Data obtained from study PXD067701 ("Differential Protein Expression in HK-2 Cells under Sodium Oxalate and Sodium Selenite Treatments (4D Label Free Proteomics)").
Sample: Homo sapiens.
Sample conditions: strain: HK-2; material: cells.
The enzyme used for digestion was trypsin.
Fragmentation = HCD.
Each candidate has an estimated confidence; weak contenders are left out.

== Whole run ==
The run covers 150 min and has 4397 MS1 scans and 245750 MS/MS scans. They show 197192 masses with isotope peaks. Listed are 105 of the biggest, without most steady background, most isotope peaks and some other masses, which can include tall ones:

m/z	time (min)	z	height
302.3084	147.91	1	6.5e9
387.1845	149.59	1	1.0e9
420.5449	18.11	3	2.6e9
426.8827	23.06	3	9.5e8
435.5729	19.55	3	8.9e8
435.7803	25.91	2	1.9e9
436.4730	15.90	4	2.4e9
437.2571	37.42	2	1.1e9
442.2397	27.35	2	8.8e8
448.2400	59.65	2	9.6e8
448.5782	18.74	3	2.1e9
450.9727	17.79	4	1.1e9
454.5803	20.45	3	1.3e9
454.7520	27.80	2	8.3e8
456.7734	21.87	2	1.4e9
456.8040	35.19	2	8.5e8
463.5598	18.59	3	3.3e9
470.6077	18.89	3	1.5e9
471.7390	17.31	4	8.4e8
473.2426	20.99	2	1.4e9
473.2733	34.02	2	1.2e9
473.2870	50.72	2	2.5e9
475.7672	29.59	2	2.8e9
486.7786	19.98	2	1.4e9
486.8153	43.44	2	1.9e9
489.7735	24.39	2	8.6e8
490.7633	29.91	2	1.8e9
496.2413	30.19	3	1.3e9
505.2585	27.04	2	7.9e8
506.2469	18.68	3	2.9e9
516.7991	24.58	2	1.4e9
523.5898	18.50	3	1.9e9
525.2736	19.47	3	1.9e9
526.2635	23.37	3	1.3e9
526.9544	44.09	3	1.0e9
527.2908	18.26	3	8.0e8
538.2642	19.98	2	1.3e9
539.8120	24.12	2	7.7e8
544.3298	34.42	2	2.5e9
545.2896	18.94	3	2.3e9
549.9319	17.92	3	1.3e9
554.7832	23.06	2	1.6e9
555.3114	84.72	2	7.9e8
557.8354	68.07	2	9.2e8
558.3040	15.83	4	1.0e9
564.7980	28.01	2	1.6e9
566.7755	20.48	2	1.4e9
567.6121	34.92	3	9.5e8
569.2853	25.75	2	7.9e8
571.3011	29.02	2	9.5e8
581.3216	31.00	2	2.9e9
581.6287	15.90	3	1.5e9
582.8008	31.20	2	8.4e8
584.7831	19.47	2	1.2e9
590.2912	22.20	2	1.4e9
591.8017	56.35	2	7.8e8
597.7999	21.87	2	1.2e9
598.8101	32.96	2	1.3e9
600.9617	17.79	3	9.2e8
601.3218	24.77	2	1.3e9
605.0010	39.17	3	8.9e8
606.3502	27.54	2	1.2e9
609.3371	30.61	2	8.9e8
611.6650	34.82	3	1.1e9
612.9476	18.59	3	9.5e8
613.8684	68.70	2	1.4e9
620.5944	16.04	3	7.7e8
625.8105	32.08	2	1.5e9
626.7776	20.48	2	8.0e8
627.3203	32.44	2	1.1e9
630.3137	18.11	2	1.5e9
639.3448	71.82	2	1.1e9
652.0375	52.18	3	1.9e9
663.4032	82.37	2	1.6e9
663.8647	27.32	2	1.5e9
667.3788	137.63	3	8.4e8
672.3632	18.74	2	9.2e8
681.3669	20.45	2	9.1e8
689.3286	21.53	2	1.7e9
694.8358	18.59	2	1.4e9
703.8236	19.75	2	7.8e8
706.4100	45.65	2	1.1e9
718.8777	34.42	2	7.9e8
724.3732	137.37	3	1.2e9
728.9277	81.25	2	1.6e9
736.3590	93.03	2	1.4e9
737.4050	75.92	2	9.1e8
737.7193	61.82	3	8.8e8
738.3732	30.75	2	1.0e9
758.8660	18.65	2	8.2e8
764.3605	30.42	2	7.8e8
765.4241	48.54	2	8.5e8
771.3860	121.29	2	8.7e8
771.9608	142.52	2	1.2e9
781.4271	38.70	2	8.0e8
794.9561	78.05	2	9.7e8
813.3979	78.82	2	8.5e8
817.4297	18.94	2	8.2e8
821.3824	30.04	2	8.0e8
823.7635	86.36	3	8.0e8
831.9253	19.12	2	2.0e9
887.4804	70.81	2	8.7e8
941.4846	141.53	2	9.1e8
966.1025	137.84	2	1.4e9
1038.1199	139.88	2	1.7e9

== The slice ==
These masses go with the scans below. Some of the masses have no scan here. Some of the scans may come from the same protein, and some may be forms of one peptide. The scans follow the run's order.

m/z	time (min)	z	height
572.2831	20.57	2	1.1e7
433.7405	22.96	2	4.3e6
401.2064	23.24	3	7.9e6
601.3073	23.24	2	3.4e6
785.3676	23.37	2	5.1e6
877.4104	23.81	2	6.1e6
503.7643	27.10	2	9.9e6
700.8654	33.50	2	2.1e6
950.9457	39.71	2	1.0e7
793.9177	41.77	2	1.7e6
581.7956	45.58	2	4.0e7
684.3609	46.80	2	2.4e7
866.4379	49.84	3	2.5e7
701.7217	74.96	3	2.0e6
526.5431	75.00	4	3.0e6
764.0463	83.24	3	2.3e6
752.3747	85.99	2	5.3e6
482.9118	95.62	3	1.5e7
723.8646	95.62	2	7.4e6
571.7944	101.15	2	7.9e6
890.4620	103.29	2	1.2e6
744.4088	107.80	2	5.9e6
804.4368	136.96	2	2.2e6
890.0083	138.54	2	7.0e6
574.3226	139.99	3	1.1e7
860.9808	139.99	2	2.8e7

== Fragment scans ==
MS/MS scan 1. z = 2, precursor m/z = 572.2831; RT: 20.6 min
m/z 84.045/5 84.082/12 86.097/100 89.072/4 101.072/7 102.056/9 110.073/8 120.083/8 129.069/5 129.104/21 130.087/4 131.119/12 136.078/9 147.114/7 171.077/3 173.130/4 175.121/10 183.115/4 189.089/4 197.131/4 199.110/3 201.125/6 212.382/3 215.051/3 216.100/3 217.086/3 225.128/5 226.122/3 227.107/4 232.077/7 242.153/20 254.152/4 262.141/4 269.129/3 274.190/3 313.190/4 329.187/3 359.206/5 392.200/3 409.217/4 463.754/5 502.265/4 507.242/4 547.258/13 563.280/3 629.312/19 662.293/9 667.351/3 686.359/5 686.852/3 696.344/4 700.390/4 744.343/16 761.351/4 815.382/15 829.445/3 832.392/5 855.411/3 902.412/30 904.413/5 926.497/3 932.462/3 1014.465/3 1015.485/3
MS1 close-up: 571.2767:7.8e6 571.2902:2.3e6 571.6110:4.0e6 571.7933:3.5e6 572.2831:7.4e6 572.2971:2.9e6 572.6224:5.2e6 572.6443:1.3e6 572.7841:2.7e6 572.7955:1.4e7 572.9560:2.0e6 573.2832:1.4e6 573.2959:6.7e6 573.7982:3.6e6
Peak annotations: imm. L/I at 86.097, y(8) at 902.412, b(3) at 242.153, y(5) at 629.312, y(6) at 744.343, y(7) at 815.382, y(1) at 175.121, imm. Y at 136.078, a(2) at 101.072, int(LS) at 201.125, b(2) at 129.069, int(LS-28) at 173.130, y(3) at 409.217, int(LS-18) at 183.115, parent-18^2+ at 563.280, y(9) at 1015.485, b(4) at 329.187, y(3)-17 at 392.200
Sequence: GALSADGYYAR - 0.99

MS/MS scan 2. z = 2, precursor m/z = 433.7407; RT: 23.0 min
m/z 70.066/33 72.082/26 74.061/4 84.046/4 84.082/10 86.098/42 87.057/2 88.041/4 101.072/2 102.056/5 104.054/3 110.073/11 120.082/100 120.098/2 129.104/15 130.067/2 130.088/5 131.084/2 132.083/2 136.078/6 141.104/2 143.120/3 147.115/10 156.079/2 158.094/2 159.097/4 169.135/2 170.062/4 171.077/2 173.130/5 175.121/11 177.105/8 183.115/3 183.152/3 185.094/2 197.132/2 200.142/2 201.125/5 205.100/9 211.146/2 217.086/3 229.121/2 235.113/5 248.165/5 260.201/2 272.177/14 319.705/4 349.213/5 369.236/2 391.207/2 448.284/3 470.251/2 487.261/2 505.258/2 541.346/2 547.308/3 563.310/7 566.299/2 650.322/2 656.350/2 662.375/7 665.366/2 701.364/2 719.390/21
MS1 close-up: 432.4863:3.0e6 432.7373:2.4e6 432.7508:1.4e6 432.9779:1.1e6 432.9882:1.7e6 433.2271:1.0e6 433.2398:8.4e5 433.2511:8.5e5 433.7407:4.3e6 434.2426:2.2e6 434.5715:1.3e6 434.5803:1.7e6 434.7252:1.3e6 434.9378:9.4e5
Peak annotations: imm. F at 120.082, imm. V at 72.082, y(7) at 719.390, y(1)-18 at 129.104, imm. K-17 at 84.082, y(1) at 147.115, b(2) at 205.100, a(2) at 177.105, y(6) at 662.375, y(5) at 563.310, y(3) at 349.213, int(VT) at 201.125, y(1)-17 at 130.088, int(VT-28) at 173.130, y(2) at 248.165, imm. D at 88.041, imm. T at 74.061, y(4) at 448.284, int(VT-18) at 183.115
Sequence: FGVDVTTK - 0.99

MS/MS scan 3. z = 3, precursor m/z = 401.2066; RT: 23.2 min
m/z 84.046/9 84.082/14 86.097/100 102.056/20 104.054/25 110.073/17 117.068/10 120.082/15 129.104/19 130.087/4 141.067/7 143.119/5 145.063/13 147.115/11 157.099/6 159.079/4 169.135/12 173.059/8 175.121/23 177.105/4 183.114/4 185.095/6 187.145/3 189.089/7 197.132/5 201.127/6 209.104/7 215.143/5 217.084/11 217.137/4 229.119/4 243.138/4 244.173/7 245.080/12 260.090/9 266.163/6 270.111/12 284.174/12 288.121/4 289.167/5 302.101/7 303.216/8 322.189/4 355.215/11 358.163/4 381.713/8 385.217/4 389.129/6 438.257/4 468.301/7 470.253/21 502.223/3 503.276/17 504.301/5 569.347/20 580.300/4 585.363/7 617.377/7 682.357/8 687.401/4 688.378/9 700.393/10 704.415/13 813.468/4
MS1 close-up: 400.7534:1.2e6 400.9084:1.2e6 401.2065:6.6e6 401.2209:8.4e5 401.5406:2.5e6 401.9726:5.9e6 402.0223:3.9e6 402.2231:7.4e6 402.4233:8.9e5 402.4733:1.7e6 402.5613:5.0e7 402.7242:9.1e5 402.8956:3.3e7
Peak annotations: imm. L/I at 86.097, imm. M at 104.054, y(5) at 569.347, imm. E at 102.056, y(1)-18 at 129.104, imm. H at 110.073, imm. K-17 at 84.082, b(2) at 145.063, y(2) at 284.174, int(DE) at 245.080, int(DE-28) at 217.084, y(1) at 147.115, y(3) at 355.215, a(2) at 117.068, y(6) at 700.393, imm. E-18 at 84.046, b(3) at 260.090, int(GD) at 173.059, int(GDE) at 302.101, y(4) at 468.301, b(4) at 389.129, y(2)-18 at 266.163, int(TL) at 215.143, int(TL-18) at 197.132, int(DEL) at 358.163, y(1)-17 at 130.087, int(EL) at 243.138, int(LAH) at 322.189, y(7) at 813.468, int(TL-28) at 187.145, b(5) at 502.223
Sequence: SGDELMTLAHK - 0.99

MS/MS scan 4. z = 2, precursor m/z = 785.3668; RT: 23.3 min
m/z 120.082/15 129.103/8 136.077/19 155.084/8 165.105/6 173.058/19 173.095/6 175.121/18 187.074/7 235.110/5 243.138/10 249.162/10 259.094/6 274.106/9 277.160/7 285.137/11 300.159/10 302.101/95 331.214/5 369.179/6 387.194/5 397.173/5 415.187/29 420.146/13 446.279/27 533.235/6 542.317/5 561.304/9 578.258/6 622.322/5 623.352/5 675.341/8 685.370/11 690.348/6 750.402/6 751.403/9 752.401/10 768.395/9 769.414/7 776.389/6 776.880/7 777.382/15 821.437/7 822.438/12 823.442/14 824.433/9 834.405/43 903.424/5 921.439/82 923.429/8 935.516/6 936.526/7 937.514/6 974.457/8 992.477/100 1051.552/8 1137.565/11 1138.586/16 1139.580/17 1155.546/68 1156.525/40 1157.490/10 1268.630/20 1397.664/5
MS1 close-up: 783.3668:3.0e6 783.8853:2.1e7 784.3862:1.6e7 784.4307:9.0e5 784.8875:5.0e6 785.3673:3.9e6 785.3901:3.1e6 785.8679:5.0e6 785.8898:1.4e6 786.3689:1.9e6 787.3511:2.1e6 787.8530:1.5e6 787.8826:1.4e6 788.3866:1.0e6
Peak annotations: y(10) at 992.477, b(3) at 302.101, y(9) at 921.439, y(11) at 1155.546, y(8) at 834.405, b(4) at 415.187, y(4) at 446.279, y(12) at 1268.630, b(2) at 173.058, imm. Y at 136.077, y(1) at 175.121, y(7) at 777.382, int(EL) at 243.138, int(GEL) at 300.159, int(LY-28) at 249.162, y(5) at 561.304, a(3) at 274.106, y(10)-18 at 974.457, int(LY) at 277.160, int(GE) at 187.074, b(5) at 578.258, y(6) at 690.348, a(4) at 387.194, y(9)-18 at 903.424, b(4)-18 at 397.173, y(13) at 1397.664, int(YA) at 235.110
Sequence: DGELYASGSEDGTLR - 0.99

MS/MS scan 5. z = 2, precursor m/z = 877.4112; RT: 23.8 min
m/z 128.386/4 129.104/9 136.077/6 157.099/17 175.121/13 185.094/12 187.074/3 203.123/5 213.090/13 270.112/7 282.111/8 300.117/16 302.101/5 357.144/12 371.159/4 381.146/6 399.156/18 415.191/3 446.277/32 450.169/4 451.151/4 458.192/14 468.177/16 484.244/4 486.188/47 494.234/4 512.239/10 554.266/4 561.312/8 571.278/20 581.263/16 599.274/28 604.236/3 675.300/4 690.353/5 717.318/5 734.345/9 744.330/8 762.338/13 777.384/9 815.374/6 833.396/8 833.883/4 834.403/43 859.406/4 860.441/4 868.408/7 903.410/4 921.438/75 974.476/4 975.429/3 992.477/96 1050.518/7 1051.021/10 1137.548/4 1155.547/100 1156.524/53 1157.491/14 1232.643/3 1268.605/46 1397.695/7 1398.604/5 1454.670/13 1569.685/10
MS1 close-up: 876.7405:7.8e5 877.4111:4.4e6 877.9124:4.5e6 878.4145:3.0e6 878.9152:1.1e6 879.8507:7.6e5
Relative to scan 4, the neutral mass is about 184.09 Da heavier. Shared peaks include scan 4's y(4), y(5), y(6), y(7), y(8), y(9), y(10) and y(11). Moved by the same mass: scan 4's b(2) to 357.144 (b(4) here), b(3) to 486.188 (b(5) here), b(4) to 599.274 (b(6) here), b(5) to 762.338 (b(7) here).
Peak annotations: y(11) at 1155.547, y(10) at 992.477, y(9) at 921.438, b(5) at 486.188, y(8) at 834.403, y(4) at 446.277, b(6) at 599.274, a(6) at 571.278, int(PDGE) at 399.156, a(2) at 157.099, b(5)-18 at 468.177, b(6)-18 at 581.263, a(5) at 458.192, int(PD) at 213.090, b(7) at 762.338, y(1) at 175.121, b(2) at 185.094, b(4) at 357.144, int(PDGEL) at 512.239, a(7) at 734.345, y(7) at 777.384, b(3)-18 at 282.111, b(7)-18 at 744.330, y(5) at 561.312, int(PDG) at 270.112, parent-18^2+ at 868.408, b(8)-18 at 815.374, imm. Y at 136.077, int(DGE) at 302.101, y(6) at 690.353, y(10)-18 at 974.476, y(16)^2+ at 833.883, int(GE) at 187.074
Sequence: SPDGELYASGSEDGTLR - 0.99

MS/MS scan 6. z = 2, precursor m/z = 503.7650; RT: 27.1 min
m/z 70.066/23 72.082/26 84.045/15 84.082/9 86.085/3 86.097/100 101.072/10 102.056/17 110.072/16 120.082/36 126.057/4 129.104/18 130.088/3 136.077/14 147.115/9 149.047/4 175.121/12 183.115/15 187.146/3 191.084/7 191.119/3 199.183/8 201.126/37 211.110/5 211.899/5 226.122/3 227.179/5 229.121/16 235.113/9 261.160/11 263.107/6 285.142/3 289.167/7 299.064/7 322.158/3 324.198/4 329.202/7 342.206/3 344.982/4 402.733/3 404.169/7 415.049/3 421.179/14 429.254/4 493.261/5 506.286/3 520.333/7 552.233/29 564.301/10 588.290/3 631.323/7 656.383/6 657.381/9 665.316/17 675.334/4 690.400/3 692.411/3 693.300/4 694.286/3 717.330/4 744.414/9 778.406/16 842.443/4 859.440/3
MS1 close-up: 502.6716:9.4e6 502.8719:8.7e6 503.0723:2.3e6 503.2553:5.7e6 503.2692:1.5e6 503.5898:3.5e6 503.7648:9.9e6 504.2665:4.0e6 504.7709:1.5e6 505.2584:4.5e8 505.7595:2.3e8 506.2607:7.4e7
Peak annotations: imm. L/I at 86.097, a(2) at 201.126, y(4) at 552.233, imm. V at 72.082, y(1)-18 at 129.104, y(5) at 665.316, a(1) at 102.056, y(6) at 778.406, b(2) at 229.121, imm. E-18 at 84.045, y(2) at 261.160, imm. K-17 at 84.082, y(1) at 147.115, int(LL-28) at 199.183, y(3)-17 at 404.169, int(LL) at 227.179, b(2)-18 at 211.110, b(3)-18 at 324.198, y(1)-17 at 130.088, b(3) at 342.206
Sequence: EVLLMC[Carbamidomethyl]NK - 0.99

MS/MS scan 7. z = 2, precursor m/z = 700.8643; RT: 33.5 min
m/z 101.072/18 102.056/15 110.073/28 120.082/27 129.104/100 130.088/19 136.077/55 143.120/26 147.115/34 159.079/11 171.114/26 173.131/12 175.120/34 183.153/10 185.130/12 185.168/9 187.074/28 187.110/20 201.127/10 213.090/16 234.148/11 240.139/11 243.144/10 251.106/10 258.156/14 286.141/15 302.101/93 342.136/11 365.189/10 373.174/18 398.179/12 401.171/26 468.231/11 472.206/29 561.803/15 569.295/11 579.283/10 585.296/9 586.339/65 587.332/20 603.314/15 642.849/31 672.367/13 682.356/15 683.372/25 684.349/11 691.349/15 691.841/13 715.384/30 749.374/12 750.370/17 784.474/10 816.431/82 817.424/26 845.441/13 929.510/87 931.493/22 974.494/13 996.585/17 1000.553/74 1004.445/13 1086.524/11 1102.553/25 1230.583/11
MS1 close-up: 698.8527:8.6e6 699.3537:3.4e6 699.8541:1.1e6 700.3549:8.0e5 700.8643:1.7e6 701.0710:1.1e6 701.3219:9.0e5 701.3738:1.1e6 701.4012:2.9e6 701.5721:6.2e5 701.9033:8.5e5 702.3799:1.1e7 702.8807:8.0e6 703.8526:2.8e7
Peak annotations: b(3) at 302.101, y(8) at 929.510, y(7) at 816.431, y(9) at 1000.553, y(5) at 586.339, y(1) at 175.120, y(6) at 715.384, b(5) at 472.206, b(2) at 187.074, b(4) at 401.171, a(4) at 373.174, imm. E at 102.056, int(ADV) at 286.141, a(2) at 159.079, b(6) at 585.296
Sequence: DADVALTEPNSLR - 0.99

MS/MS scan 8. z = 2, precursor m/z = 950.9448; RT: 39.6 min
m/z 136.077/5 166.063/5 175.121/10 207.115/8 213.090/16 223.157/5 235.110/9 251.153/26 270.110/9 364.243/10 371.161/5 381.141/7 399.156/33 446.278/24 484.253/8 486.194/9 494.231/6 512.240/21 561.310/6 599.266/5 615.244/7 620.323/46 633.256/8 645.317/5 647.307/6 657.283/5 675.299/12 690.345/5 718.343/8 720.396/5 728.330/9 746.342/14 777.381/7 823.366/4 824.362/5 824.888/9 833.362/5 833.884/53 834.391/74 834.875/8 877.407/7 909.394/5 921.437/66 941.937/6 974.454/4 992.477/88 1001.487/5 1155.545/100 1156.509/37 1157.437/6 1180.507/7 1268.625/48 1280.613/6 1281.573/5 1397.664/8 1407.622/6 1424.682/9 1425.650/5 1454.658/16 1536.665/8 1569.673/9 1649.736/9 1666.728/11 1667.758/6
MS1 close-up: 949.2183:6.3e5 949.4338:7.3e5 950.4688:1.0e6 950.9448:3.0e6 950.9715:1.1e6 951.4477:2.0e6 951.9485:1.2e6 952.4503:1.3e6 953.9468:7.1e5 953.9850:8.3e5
Compared with scan 5, the neutral mass is about 147.07 Da heavier. Shared peaks include scan 5's y(5), y(6), y(7), y(8), y(9), y(10), y(11) and y(16)^2+. Moved by the same mass: scan 5's b(5) to 633.256 (b(6) here), b(6) to 746.342 (b(7) here), b(7) to 909.394 (b(8) here).
Peak annotations: y(11) at 1155.545, y(10) at 992.477, y(8) at 834.391, y(9) at 921.437, y(16)^2+ at 833.884, y(12) at 1268.625, int(PDGE) at 399.156, y(4) at 446.278, int(PDGEL) at 512.240, int(PD) at 213.090, y(14) at 1454.658, b(7) at 746.342, y(1) at 175.121, b(7)-18 at 728.330, b(2) at 235.110, int(PDG) at 270.110, y(16)-17 at 1649.736, y(16)-18^2+ at 824.888, b(5)-18 at 486.194, a(7) at 718.343, a(2) at 207.115, b(6) at 633.256, y(13) at 1397.664, b(6)-18 at 615.244, y(17)^2+ at 877.407, y(7) at 777.381, y(5) at 561.310, parent-18^2+ at 941.937, imm. Y at 136.077, y(6) at 690.345, b(8) at 909.394, y(10)-18 at 974.454
Sequence: FSPDGELYASGSEDGTLR - 0.99

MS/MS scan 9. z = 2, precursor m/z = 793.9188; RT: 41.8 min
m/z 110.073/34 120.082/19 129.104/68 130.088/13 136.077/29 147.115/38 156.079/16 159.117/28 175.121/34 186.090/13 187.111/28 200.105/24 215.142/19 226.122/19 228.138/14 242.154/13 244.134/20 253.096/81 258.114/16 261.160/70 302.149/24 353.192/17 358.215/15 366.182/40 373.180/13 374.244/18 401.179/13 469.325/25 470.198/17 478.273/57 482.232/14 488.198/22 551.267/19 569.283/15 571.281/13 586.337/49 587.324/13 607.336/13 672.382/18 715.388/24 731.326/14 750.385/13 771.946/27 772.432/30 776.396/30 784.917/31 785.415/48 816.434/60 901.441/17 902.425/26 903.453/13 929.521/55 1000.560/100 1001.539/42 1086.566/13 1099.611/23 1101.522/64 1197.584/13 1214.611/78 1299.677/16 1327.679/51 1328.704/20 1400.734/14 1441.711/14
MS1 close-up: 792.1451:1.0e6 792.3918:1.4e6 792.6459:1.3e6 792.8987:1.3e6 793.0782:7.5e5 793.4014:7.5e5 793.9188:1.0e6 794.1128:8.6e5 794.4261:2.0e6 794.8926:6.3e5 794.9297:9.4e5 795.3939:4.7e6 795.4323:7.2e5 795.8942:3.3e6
Against scan 7, this peptide measures about 186.11 Da heavier. Recurring here: that scan's y(1), y(5), y(6), y(7), y(8) and y(9). Shifted by that mass: scan 7's b(2) to 373.180 (b(4) here), b(3) to 488.198 (b(5) here).
Peak annotations: y(9) at 1000.560, y(7) at 816.434, y(8) at 929.521, y(5) at 586.337, parent-17^2+ at 785.415, y(1) at 175.121, parent-18^2+ at 784.917, a(2) at 159.117, b(2) at 187.111, y(6) at 715.388, y(10) at 1099.611, b(5) at 488.198, b(5)-18 at 470.198, y(3)-17 at 358.215, y(13) at 1400.734, y(14)^2+ at 750.385, b(4) at 373.180
Sequence: SVDADVALTEPNSLR - 0.99

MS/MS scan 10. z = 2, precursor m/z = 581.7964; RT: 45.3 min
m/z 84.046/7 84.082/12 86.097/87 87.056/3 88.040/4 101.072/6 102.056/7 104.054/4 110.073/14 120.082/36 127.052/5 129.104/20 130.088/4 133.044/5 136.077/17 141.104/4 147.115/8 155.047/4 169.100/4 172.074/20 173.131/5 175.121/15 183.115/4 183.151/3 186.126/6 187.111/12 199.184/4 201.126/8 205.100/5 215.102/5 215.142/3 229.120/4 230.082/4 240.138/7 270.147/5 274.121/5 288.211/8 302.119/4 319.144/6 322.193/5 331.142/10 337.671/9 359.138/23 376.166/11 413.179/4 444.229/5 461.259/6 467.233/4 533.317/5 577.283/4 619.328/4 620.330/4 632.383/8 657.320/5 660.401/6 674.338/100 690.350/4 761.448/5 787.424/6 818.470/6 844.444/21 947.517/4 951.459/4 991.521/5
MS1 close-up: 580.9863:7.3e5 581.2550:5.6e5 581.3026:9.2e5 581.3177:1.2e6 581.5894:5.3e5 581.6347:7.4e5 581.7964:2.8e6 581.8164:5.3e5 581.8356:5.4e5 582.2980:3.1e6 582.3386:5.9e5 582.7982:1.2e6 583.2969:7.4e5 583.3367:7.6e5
Peak annotations: y(5) at 674.338, imm. L/I at 86.097, imm. F at 120.082, b(4)-17 at 359.138, y(7) at 844.444, b(2) at 172.074, y(1) at 175.121, b(4) at 376.166, y(5)^2+ at 337.671, imm. E at 102.056, imm. E-18 at 84.046, y(6) at 787.424, b(3) at 319.144, y(8) at 991.521, imm. C(cam) at 133.044, int(FG) at 205.100, b(2)-17 at 155.047, b(3)-17 at 302.119, y(4) at 577.283, imm. N at 87.056
Sequence: GNFGIPC[Carbamidomethyl]ELR - 0.99

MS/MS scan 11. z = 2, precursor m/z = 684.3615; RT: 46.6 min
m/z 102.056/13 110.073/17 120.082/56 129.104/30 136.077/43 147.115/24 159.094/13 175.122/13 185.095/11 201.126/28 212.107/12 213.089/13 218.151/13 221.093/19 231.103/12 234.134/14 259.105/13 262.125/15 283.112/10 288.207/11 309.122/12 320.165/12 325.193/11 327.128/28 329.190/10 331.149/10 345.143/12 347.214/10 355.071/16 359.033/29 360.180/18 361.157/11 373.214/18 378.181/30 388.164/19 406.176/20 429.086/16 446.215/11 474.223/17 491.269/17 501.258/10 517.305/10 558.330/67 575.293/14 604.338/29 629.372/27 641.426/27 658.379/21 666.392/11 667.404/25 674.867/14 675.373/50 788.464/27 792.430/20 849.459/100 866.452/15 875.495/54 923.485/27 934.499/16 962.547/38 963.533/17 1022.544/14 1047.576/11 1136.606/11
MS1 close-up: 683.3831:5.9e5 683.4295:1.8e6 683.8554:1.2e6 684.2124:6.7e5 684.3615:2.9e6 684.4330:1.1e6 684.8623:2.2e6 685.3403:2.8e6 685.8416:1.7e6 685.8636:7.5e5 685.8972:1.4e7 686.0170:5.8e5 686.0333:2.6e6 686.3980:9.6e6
Peak annotations: y(8) at 849.459, y(5) at 558.330, imm. F at 120.082, imm. Y at 136.077, y(9) at 962.547, y(1)-18 at 129.104, a(5) at 378.181, y(6) at 629.372, y(1) at 147.115, b(5) at 406.176, y(7) at 792.430, b(5)-18 at 388.164, y(11)-17^2+ at 575.293, b(4) at 259.105, int(PNL) at 325.193, b(6)-18 at 501.258
Sequence: GSGGFIGYAPNLSK - 0.99

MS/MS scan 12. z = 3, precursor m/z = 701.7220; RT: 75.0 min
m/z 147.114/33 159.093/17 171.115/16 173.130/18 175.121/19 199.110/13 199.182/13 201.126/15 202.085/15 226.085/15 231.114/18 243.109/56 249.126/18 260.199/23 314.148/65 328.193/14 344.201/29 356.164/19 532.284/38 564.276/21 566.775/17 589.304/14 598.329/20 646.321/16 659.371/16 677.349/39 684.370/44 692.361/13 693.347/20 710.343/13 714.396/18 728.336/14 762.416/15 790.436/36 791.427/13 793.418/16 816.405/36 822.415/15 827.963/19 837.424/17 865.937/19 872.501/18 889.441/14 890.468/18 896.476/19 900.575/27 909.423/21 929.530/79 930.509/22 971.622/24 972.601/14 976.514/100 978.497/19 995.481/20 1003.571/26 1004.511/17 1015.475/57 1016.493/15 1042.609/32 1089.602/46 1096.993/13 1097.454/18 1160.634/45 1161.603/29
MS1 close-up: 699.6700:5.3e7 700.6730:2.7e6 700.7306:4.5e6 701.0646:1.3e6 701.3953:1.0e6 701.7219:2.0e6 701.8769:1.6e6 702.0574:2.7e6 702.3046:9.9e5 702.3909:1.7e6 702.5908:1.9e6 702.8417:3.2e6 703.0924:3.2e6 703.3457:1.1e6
Peak annotations: b(16)^2+ at 816.405, y(1) at 147.114, y(8) at 900.575, y(9) at 971.622, y(2) at 260.199, b(10) at 995.481, b(14)-18^2+ at 693.347, y(17)^2+ at 896.476, b(17)^2+ at 865.937, y(16)^2+ at 827.963, b(11)^2+ at 566.775, a(2) at 171.115, b(2) at 199.110
Sequence: TPLHMAASEGHASIVEVLLK - 0.99

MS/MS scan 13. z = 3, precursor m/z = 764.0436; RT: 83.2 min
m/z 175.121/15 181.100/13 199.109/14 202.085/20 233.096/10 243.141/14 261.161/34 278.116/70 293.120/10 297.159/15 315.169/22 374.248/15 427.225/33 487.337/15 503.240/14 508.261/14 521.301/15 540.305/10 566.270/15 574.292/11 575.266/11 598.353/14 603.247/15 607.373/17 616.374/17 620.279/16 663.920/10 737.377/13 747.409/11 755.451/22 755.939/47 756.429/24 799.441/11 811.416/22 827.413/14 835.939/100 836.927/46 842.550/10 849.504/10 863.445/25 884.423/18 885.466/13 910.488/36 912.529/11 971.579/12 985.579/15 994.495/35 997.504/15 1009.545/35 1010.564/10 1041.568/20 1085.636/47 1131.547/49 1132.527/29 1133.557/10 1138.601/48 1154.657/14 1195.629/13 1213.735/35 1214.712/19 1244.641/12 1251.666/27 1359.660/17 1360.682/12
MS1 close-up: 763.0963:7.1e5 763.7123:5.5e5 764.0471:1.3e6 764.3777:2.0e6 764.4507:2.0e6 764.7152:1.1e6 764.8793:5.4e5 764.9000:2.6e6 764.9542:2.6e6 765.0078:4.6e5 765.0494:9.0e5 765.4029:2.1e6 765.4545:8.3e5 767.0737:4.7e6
Peak annotations: y(14)^2+ at 835.939, b(3) at 278.116, y(9) at 1131.547, y(8) at 994.495, int(PTID) at 427.225, y(7) at 863.445, y(11) at 1359.660, b(6) at 620.279, b(6)-17 at 603.247, y(1) at 175.121, y(9)^2+ at 566.270, y(14)-17^2+ at 827.413, y(4) at 508.261, y(15)^2+ at 885.466, y(10) at 1244.641, int(PTIDI) at 540.305
Sequence: GGYENVPTIDIHMNQIGFER - 0.99

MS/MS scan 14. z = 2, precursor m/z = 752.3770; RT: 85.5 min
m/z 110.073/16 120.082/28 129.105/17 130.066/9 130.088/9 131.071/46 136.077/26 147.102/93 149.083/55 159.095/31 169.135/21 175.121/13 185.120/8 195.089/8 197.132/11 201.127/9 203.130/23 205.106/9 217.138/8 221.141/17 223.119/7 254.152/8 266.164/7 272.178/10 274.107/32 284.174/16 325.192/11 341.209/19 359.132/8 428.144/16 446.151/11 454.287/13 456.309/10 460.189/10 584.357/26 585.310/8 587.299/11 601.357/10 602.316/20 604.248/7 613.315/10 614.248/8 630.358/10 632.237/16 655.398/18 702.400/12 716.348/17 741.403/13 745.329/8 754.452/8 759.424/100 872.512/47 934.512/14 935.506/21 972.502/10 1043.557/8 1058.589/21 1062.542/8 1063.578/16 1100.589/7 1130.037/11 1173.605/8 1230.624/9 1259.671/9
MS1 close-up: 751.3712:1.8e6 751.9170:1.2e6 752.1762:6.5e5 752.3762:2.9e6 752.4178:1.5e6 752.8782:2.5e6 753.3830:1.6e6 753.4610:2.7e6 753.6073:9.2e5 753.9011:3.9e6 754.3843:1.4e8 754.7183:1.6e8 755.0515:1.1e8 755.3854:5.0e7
Peak annotations: y(7) at 759.424, y(8) at 872.512, b(3) at 274.107, imm. W at 159.095, imm. F at 120.082, y(9) at 1058.589, y(2) at 284.174, imm. H at 110.073, b(6) at 632.237, b(5)-18 at 428.144, y(7)-18 at 741.403, y(4) at 454.287, y(6) at 702.400, b(5) at 446.151, y(10)^2+ at 587.299, int(TGDW) at 460.189, y(5) at 601.357, y(11) at 1230.624, y(1)-17 at 130.088, b(7) at 745.329, y(10) at 1173.605, y(2)-18 at 266.164
Sequence: GDTGDWIGTFLGHK - 0.99

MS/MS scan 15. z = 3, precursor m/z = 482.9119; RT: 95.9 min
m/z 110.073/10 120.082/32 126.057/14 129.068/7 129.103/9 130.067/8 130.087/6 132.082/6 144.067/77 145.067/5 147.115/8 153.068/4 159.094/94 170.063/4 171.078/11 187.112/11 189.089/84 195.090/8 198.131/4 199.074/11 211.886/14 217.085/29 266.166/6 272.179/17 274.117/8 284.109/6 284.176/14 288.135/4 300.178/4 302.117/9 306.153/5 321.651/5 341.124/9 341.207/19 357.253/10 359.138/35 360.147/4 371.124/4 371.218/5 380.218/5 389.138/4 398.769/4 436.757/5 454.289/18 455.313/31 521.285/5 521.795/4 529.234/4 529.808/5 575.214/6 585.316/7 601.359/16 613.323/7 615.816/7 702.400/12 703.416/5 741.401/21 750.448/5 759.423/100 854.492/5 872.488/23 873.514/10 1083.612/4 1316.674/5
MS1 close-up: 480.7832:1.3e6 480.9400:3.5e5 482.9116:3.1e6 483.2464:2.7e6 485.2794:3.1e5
Relative to scan 14, the neutral mass is about 57.03 Da lighter. Shared peaks include that scan's y(2), y(4), y(5), y(6) and y(7). Moved by the same mass: that scan's b(3) to 217.085 (b(2) here), b(6) to 575.214 (b(5) here).
Peak annotations: y(7) at 759.423, imm. W at 159.094, a(2) at 189.089, int(GDW) at 359.138, imm. F at 120.082, b(2) at 217.085, y(8) at 872.488, y(7)-18 at 741.401, y(4) at 454.289, y(5) at 601.359, y(2) at 284.176, y(6) at 702.400, b(2)-18 at 199.074, imm. H at 110.073, int(DW) at 302.117, y(1)-18 at 129.103, int(GH) at 195.090, y(1) at 147.115, y(11)^2+ at 615.816, y(2)-18 at 266.166, b(5) at 575.214, y(1)-17 at 130.087, y(8)-18 at 854.492, y(9)^2+ at 529.808, y(7)^2+ at 380.218, y(9)-17^2+ at 521.285, y(8)^2+ at 436.757, b(4) at 389.138, b(4)-18 at 371.124
Sequence: DTGDWIGTFLGHK - 0.99

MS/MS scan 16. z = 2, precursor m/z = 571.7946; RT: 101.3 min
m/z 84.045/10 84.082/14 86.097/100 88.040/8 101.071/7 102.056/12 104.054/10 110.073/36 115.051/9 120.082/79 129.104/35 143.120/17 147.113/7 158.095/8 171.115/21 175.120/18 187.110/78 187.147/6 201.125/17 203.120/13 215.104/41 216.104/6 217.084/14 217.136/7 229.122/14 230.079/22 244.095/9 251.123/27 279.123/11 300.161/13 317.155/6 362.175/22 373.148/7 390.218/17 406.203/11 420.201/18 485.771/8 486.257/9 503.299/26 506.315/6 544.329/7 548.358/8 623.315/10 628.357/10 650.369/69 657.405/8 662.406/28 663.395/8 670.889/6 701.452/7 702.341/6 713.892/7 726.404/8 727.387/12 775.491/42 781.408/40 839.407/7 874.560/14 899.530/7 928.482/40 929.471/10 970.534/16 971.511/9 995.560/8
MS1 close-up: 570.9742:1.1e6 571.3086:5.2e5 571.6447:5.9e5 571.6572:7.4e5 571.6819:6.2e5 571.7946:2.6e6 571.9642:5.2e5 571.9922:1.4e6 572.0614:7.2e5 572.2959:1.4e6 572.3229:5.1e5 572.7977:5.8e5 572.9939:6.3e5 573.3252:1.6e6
Peak annotations: imm. L/I at 86.097, imm. F at 120.082, a(2) at 187.110, y(5) at 650.369, b(2) at 215.104, y(7) at 928.482, y(6) at 781.408, y(4) at 503.299, b(3) at 362.175, y(1) at 175.120, y(3) at 390.218, imm. M at 104.054, y(1)-17 at 158.095, a(1) at 88.040
Sequence: DVFMFLTNR - 0.99

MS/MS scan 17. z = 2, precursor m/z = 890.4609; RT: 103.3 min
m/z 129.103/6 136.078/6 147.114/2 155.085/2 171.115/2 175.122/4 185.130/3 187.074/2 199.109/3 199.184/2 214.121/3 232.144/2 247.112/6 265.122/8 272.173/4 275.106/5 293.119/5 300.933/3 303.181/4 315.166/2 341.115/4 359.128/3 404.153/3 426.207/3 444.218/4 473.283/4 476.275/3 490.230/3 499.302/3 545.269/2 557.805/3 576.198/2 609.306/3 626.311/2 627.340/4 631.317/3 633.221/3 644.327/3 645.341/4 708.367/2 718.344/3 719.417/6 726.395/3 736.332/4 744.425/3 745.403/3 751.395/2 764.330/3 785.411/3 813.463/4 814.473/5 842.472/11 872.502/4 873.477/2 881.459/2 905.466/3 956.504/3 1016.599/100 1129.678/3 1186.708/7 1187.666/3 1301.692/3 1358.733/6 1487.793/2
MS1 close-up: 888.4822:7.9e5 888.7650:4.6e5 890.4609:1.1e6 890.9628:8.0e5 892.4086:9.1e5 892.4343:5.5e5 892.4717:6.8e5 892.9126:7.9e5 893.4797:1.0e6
Peak annotations: y(10) at 1016.599, a(2) at 265.122, y(12) at 1186.708, imm. Y at 136.078, y(14) at 1358.733, y(7) at 719.417, b(2)-18 at 275.106, b(2) at 293.119, y(5) at 473.283, y(1) at 175.122, y(3) at 303.181, y(11) at 1129.678, b(6)-18 at 633.221, int(PT) at 199.109, b(3)-18 at 404.153, b(7) at 764.330, parent-18^2+ at 881.459, int(EG) at 187.074, y(2) at 232.144, b(5)-18 at 576.198, y(15) at 1487.793, int(GI) at 171.115
Sequence: EYEGDGIPTVFVAVAGR - 0.99

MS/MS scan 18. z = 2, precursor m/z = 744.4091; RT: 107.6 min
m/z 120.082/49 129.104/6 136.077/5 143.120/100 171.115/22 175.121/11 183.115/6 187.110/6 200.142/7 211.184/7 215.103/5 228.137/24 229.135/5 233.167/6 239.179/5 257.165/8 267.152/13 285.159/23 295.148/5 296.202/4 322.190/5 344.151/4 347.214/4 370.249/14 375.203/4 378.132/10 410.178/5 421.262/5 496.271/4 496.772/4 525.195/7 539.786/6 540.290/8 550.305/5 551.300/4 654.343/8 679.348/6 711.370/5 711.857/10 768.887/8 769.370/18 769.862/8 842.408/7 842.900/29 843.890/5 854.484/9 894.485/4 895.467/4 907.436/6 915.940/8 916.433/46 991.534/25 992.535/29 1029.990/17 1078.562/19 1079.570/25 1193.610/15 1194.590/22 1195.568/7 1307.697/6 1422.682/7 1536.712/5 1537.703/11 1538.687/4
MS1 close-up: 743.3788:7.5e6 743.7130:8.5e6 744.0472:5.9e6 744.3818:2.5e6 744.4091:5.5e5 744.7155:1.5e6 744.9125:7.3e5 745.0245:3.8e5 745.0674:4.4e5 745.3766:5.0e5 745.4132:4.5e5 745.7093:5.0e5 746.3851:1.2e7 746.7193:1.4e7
Peak annotations: imm. F at 120.082, b(8) at 992.535, b(9) at 1079.570, y(6) at 769.370, y(1) at 175.121, b(9)^2+ at 540.290, b(3) at 322.190, b(8)^2+ at 496.772
Sequence: HALQRLLC[Carbamidomethyl]SSFR - 0.35; something else - 0.65

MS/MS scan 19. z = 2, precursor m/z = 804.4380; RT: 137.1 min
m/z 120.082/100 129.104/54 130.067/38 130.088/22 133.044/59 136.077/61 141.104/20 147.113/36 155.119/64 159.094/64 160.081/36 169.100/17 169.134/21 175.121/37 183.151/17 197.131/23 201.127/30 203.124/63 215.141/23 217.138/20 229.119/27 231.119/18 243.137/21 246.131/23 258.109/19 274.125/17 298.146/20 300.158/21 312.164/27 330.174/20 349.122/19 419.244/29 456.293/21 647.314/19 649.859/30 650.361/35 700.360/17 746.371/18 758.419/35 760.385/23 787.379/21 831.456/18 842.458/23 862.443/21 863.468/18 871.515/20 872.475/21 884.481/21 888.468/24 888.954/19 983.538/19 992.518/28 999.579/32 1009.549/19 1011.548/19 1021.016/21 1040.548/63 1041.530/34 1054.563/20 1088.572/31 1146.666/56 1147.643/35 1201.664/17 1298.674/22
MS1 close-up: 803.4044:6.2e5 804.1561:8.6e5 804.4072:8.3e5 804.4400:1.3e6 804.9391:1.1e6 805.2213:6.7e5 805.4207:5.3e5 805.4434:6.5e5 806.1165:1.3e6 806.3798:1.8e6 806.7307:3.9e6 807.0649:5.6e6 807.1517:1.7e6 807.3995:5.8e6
Peak annotations: imm. F at 120.082, imm. C(cam) at 133.044, y(10) at 1146.666, y(1)-18 at 129.104, y(1) at 147.113, y(9) at 999.579, y(1)-17 at 130.088, y(8) at 871.515, b(3) at 349.122
Sequence: TSC[Carbamidomethyl]IFQLLQEAGIK - 0.65; something else - 0.35

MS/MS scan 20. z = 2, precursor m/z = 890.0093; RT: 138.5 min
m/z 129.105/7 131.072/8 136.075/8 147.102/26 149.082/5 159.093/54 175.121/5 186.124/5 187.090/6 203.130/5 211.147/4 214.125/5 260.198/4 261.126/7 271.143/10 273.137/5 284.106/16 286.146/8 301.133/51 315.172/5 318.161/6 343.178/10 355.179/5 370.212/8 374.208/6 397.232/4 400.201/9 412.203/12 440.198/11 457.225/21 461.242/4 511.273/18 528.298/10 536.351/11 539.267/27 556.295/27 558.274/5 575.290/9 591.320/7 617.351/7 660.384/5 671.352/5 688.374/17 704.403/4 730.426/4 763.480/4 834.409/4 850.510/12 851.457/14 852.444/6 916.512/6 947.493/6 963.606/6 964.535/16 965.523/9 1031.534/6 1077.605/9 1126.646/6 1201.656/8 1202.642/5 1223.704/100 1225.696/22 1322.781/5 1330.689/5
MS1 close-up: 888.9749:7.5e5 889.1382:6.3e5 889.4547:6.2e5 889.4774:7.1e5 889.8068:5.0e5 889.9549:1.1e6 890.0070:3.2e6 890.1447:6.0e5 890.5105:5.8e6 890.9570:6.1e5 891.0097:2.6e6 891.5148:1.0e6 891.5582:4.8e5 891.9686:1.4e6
Peak annotations: y(10) at 1223.704, imm. W at 159.093, int(WN) at 301.133, b(5) at 556.295, b(5)-17 at 539.267, b(4) at 457.225, int(PYISNI) at 688.374, y(7) at 850.510, y(4) at 536.351, b(4)-17 at 440.198, b(3) at 343.178, a(5) at 528.298, int(VWN) at 400.201, int(PYISN) at 575.290, imm. Y at 136.075, int(PY) at 261.126, a(2) at 129.105, y(8) at 963.606, int(PYI) at 374.208, y(9) at 1126.646, int(WN-28) at 273.137, y(11) at 1322.781, y(2) at 260.198, int(PYIS) at 461.242, y(6) at 763.480
Sequence: GVWNVPYISNIYLIK - 0.99

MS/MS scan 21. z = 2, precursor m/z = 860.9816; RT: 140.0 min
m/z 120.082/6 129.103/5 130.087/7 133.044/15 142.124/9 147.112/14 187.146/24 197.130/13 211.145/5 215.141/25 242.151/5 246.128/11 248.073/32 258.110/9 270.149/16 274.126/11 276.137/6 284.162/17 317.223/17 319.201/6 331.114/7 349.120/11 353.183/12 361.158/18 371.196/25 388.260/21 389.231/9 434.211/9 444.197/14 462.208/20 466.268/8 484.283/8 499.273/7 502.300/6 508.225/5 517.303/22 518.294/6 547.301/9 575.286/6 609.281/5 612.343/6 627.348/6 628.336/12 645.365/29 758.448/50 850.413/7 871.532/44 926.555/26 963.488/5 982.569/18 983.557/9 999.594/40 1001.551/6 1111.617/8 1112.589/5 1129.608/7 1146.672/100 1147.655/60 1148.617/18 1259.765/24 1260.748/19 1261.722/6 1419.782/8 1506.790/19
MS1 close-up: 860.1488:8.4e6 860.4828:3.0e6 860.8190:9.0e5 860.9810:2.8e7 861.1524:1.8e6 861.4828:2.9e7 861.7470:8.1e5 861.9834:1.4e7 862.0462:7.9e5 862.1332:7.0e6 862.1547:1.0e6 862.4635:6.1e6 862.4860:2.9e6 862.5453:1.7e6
Peak annotations: y(10) at 1146.672, y(7) at 758.448, y(8) at 871.532, y(9) at 999.594, int(SC[Carbamidomethyl]) at 248.073, y(6) at 645.365, int(LQE) at 371.196, b(2) at 215.141, y(11) at 1259.765, a(2) at 187.146, y(5) at 517.303, y(4) at 388.260, b(4) at 462.208, y(13) at 1506.790, int(SC[Carbamidomethyl]I) at 361.158, y(9)-17 at 982.569, y(3) at 317.223, b(3)-18 at 284.162, imm. C(cam) at 133.044, b(4)-18 at 444.197, y(1) at 147.112, b(2)-18 at 197.130, int(LQE-18) at 353.183, y(6)-17 at 628.336, int(TSC[Carbamidomethyl]) at 349.120, int(C[Carbamidomethyl]I) at 274.126, int(C[Carbamidomethyl]I-28) at 246.128, a(4) at 434.211, int(QE) at 258.110, int(LLQE) at 484.283, y(12) at 1419.782, y(1)-17 at 130.087, b(7) at 850.413, b(5) at 575.286, imm. F at 120.082, y(6)-18 at 627.348, int(FQ) at 276.137, y(1)-18 at 129.103, int(QL) at 242.151, int(SC[Carbamidomethyl]IF) at 508.225, b(8) at 963.488
Sequence: ITSC[Carbamidomethyl]IFQLLQEAGIK - 0.99

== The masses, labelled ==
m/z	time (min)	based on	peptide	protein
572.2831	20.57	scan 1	GALSADGYYAR	PLOD1
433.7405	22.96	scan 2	FGVDVTTK	PAICS
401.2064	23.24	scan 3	SGDELMTLAHK	STRAP
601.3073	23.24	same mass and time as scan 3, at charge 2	SGDELMTLAHK	STRAP
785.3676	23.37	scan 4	DGELYASGSEDGTLR	STRAP
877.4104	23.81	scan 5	SPDGELYASGSEDGTLR	STRAP
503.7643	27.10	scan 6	EVLLMC[Carbamidomethyl]NK	RPL32
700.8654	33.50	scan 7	DADVALTEPNSLR	PLOD1
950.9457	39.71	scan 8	FSPDGELYASGSEDGTLR	STRAP
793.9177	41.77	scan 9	SVDADVALTEPNSLR	PLOD1
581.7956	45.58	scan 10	GNFGIPC[Carbamidomethyl]ELR	PAICS
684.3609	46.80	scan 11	GSGGFIGYAPNLSK	PLOD1
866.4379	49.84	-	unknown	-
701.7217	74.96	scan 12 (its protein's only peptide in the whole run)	TPLHMAASEGHASIVEVLLK	GABPB1 (rests on one peptide)
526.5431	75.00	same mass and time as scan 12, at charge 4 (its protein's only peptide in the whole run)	TPLHMAASEGHASIVEVLLK	GABPB1 (rests on one peptide)
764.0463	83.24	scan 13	GGYENVPTIDIHMNQIGFER	PLOD1
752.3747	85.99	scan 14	GDTGDWIGTFLGHK	STRAP
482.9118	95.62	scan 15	DTGDWIGTFLGHK	STRAP
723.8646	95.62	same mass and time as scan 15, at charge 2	DTGDWIGTFLGHK	STRAP
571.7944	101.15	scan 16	DVFMFLTNR	PLOD1
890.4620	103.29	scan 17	EYEGDGIPTVFVAVAGR	PAICS
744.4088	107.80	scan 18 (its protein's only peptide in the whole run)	HALQRLLC[Carbamidomethyl]SSFR (only a guess)	OR10S1, if the peptide is right (rests on one peptide)
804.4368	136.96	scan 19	TSC[Carbamidomethyl]IFQLLQEAGIK (uncertain)	PAICS, if the peptide is right
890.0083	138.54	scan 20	GVWNVPYISNIYLIK	PLOD1
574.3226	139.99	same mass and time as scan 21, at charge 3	ITSC[Carbamidomethyl]IFQLLQEAGIK	PAICS
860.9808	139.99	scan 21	ITSC[Carbamidomethyl]IFQLLQEAGIK	PAICS

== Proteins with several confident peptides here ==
- Scans 1, 7, 9, 11, 13, 16 and 20: 7 peptides of Procollagen-lysine,2-oxoglutarate 5-dioxygenase 1 (PLOD1, Q02809). These scans cover residues 153-166, 380-394, 420-430, 444-458, 491-499 and 591-610 of its 727 residues.
- Scans 2, 10, 17 and 21: 4 peptides of Bifunctional phosphoribosylaminoimidazole carboxylase/phosphoribosylaminoimidazole succinocarboxamide synthetase (PAICS, P22234). These scans cover residues 60-74, 194-201, 289-298 and 315-331 of its 425 residues. Scan 19 may belong here too.
- Scans 3, 4, 5, 8, 14 and 15: 6 peptides of Serine-threonine kinase receptor-associated protein (STRAP, Q9Y3F4). These scans cover residues 46-59, 90-100 and 273-290 of its 350 residues.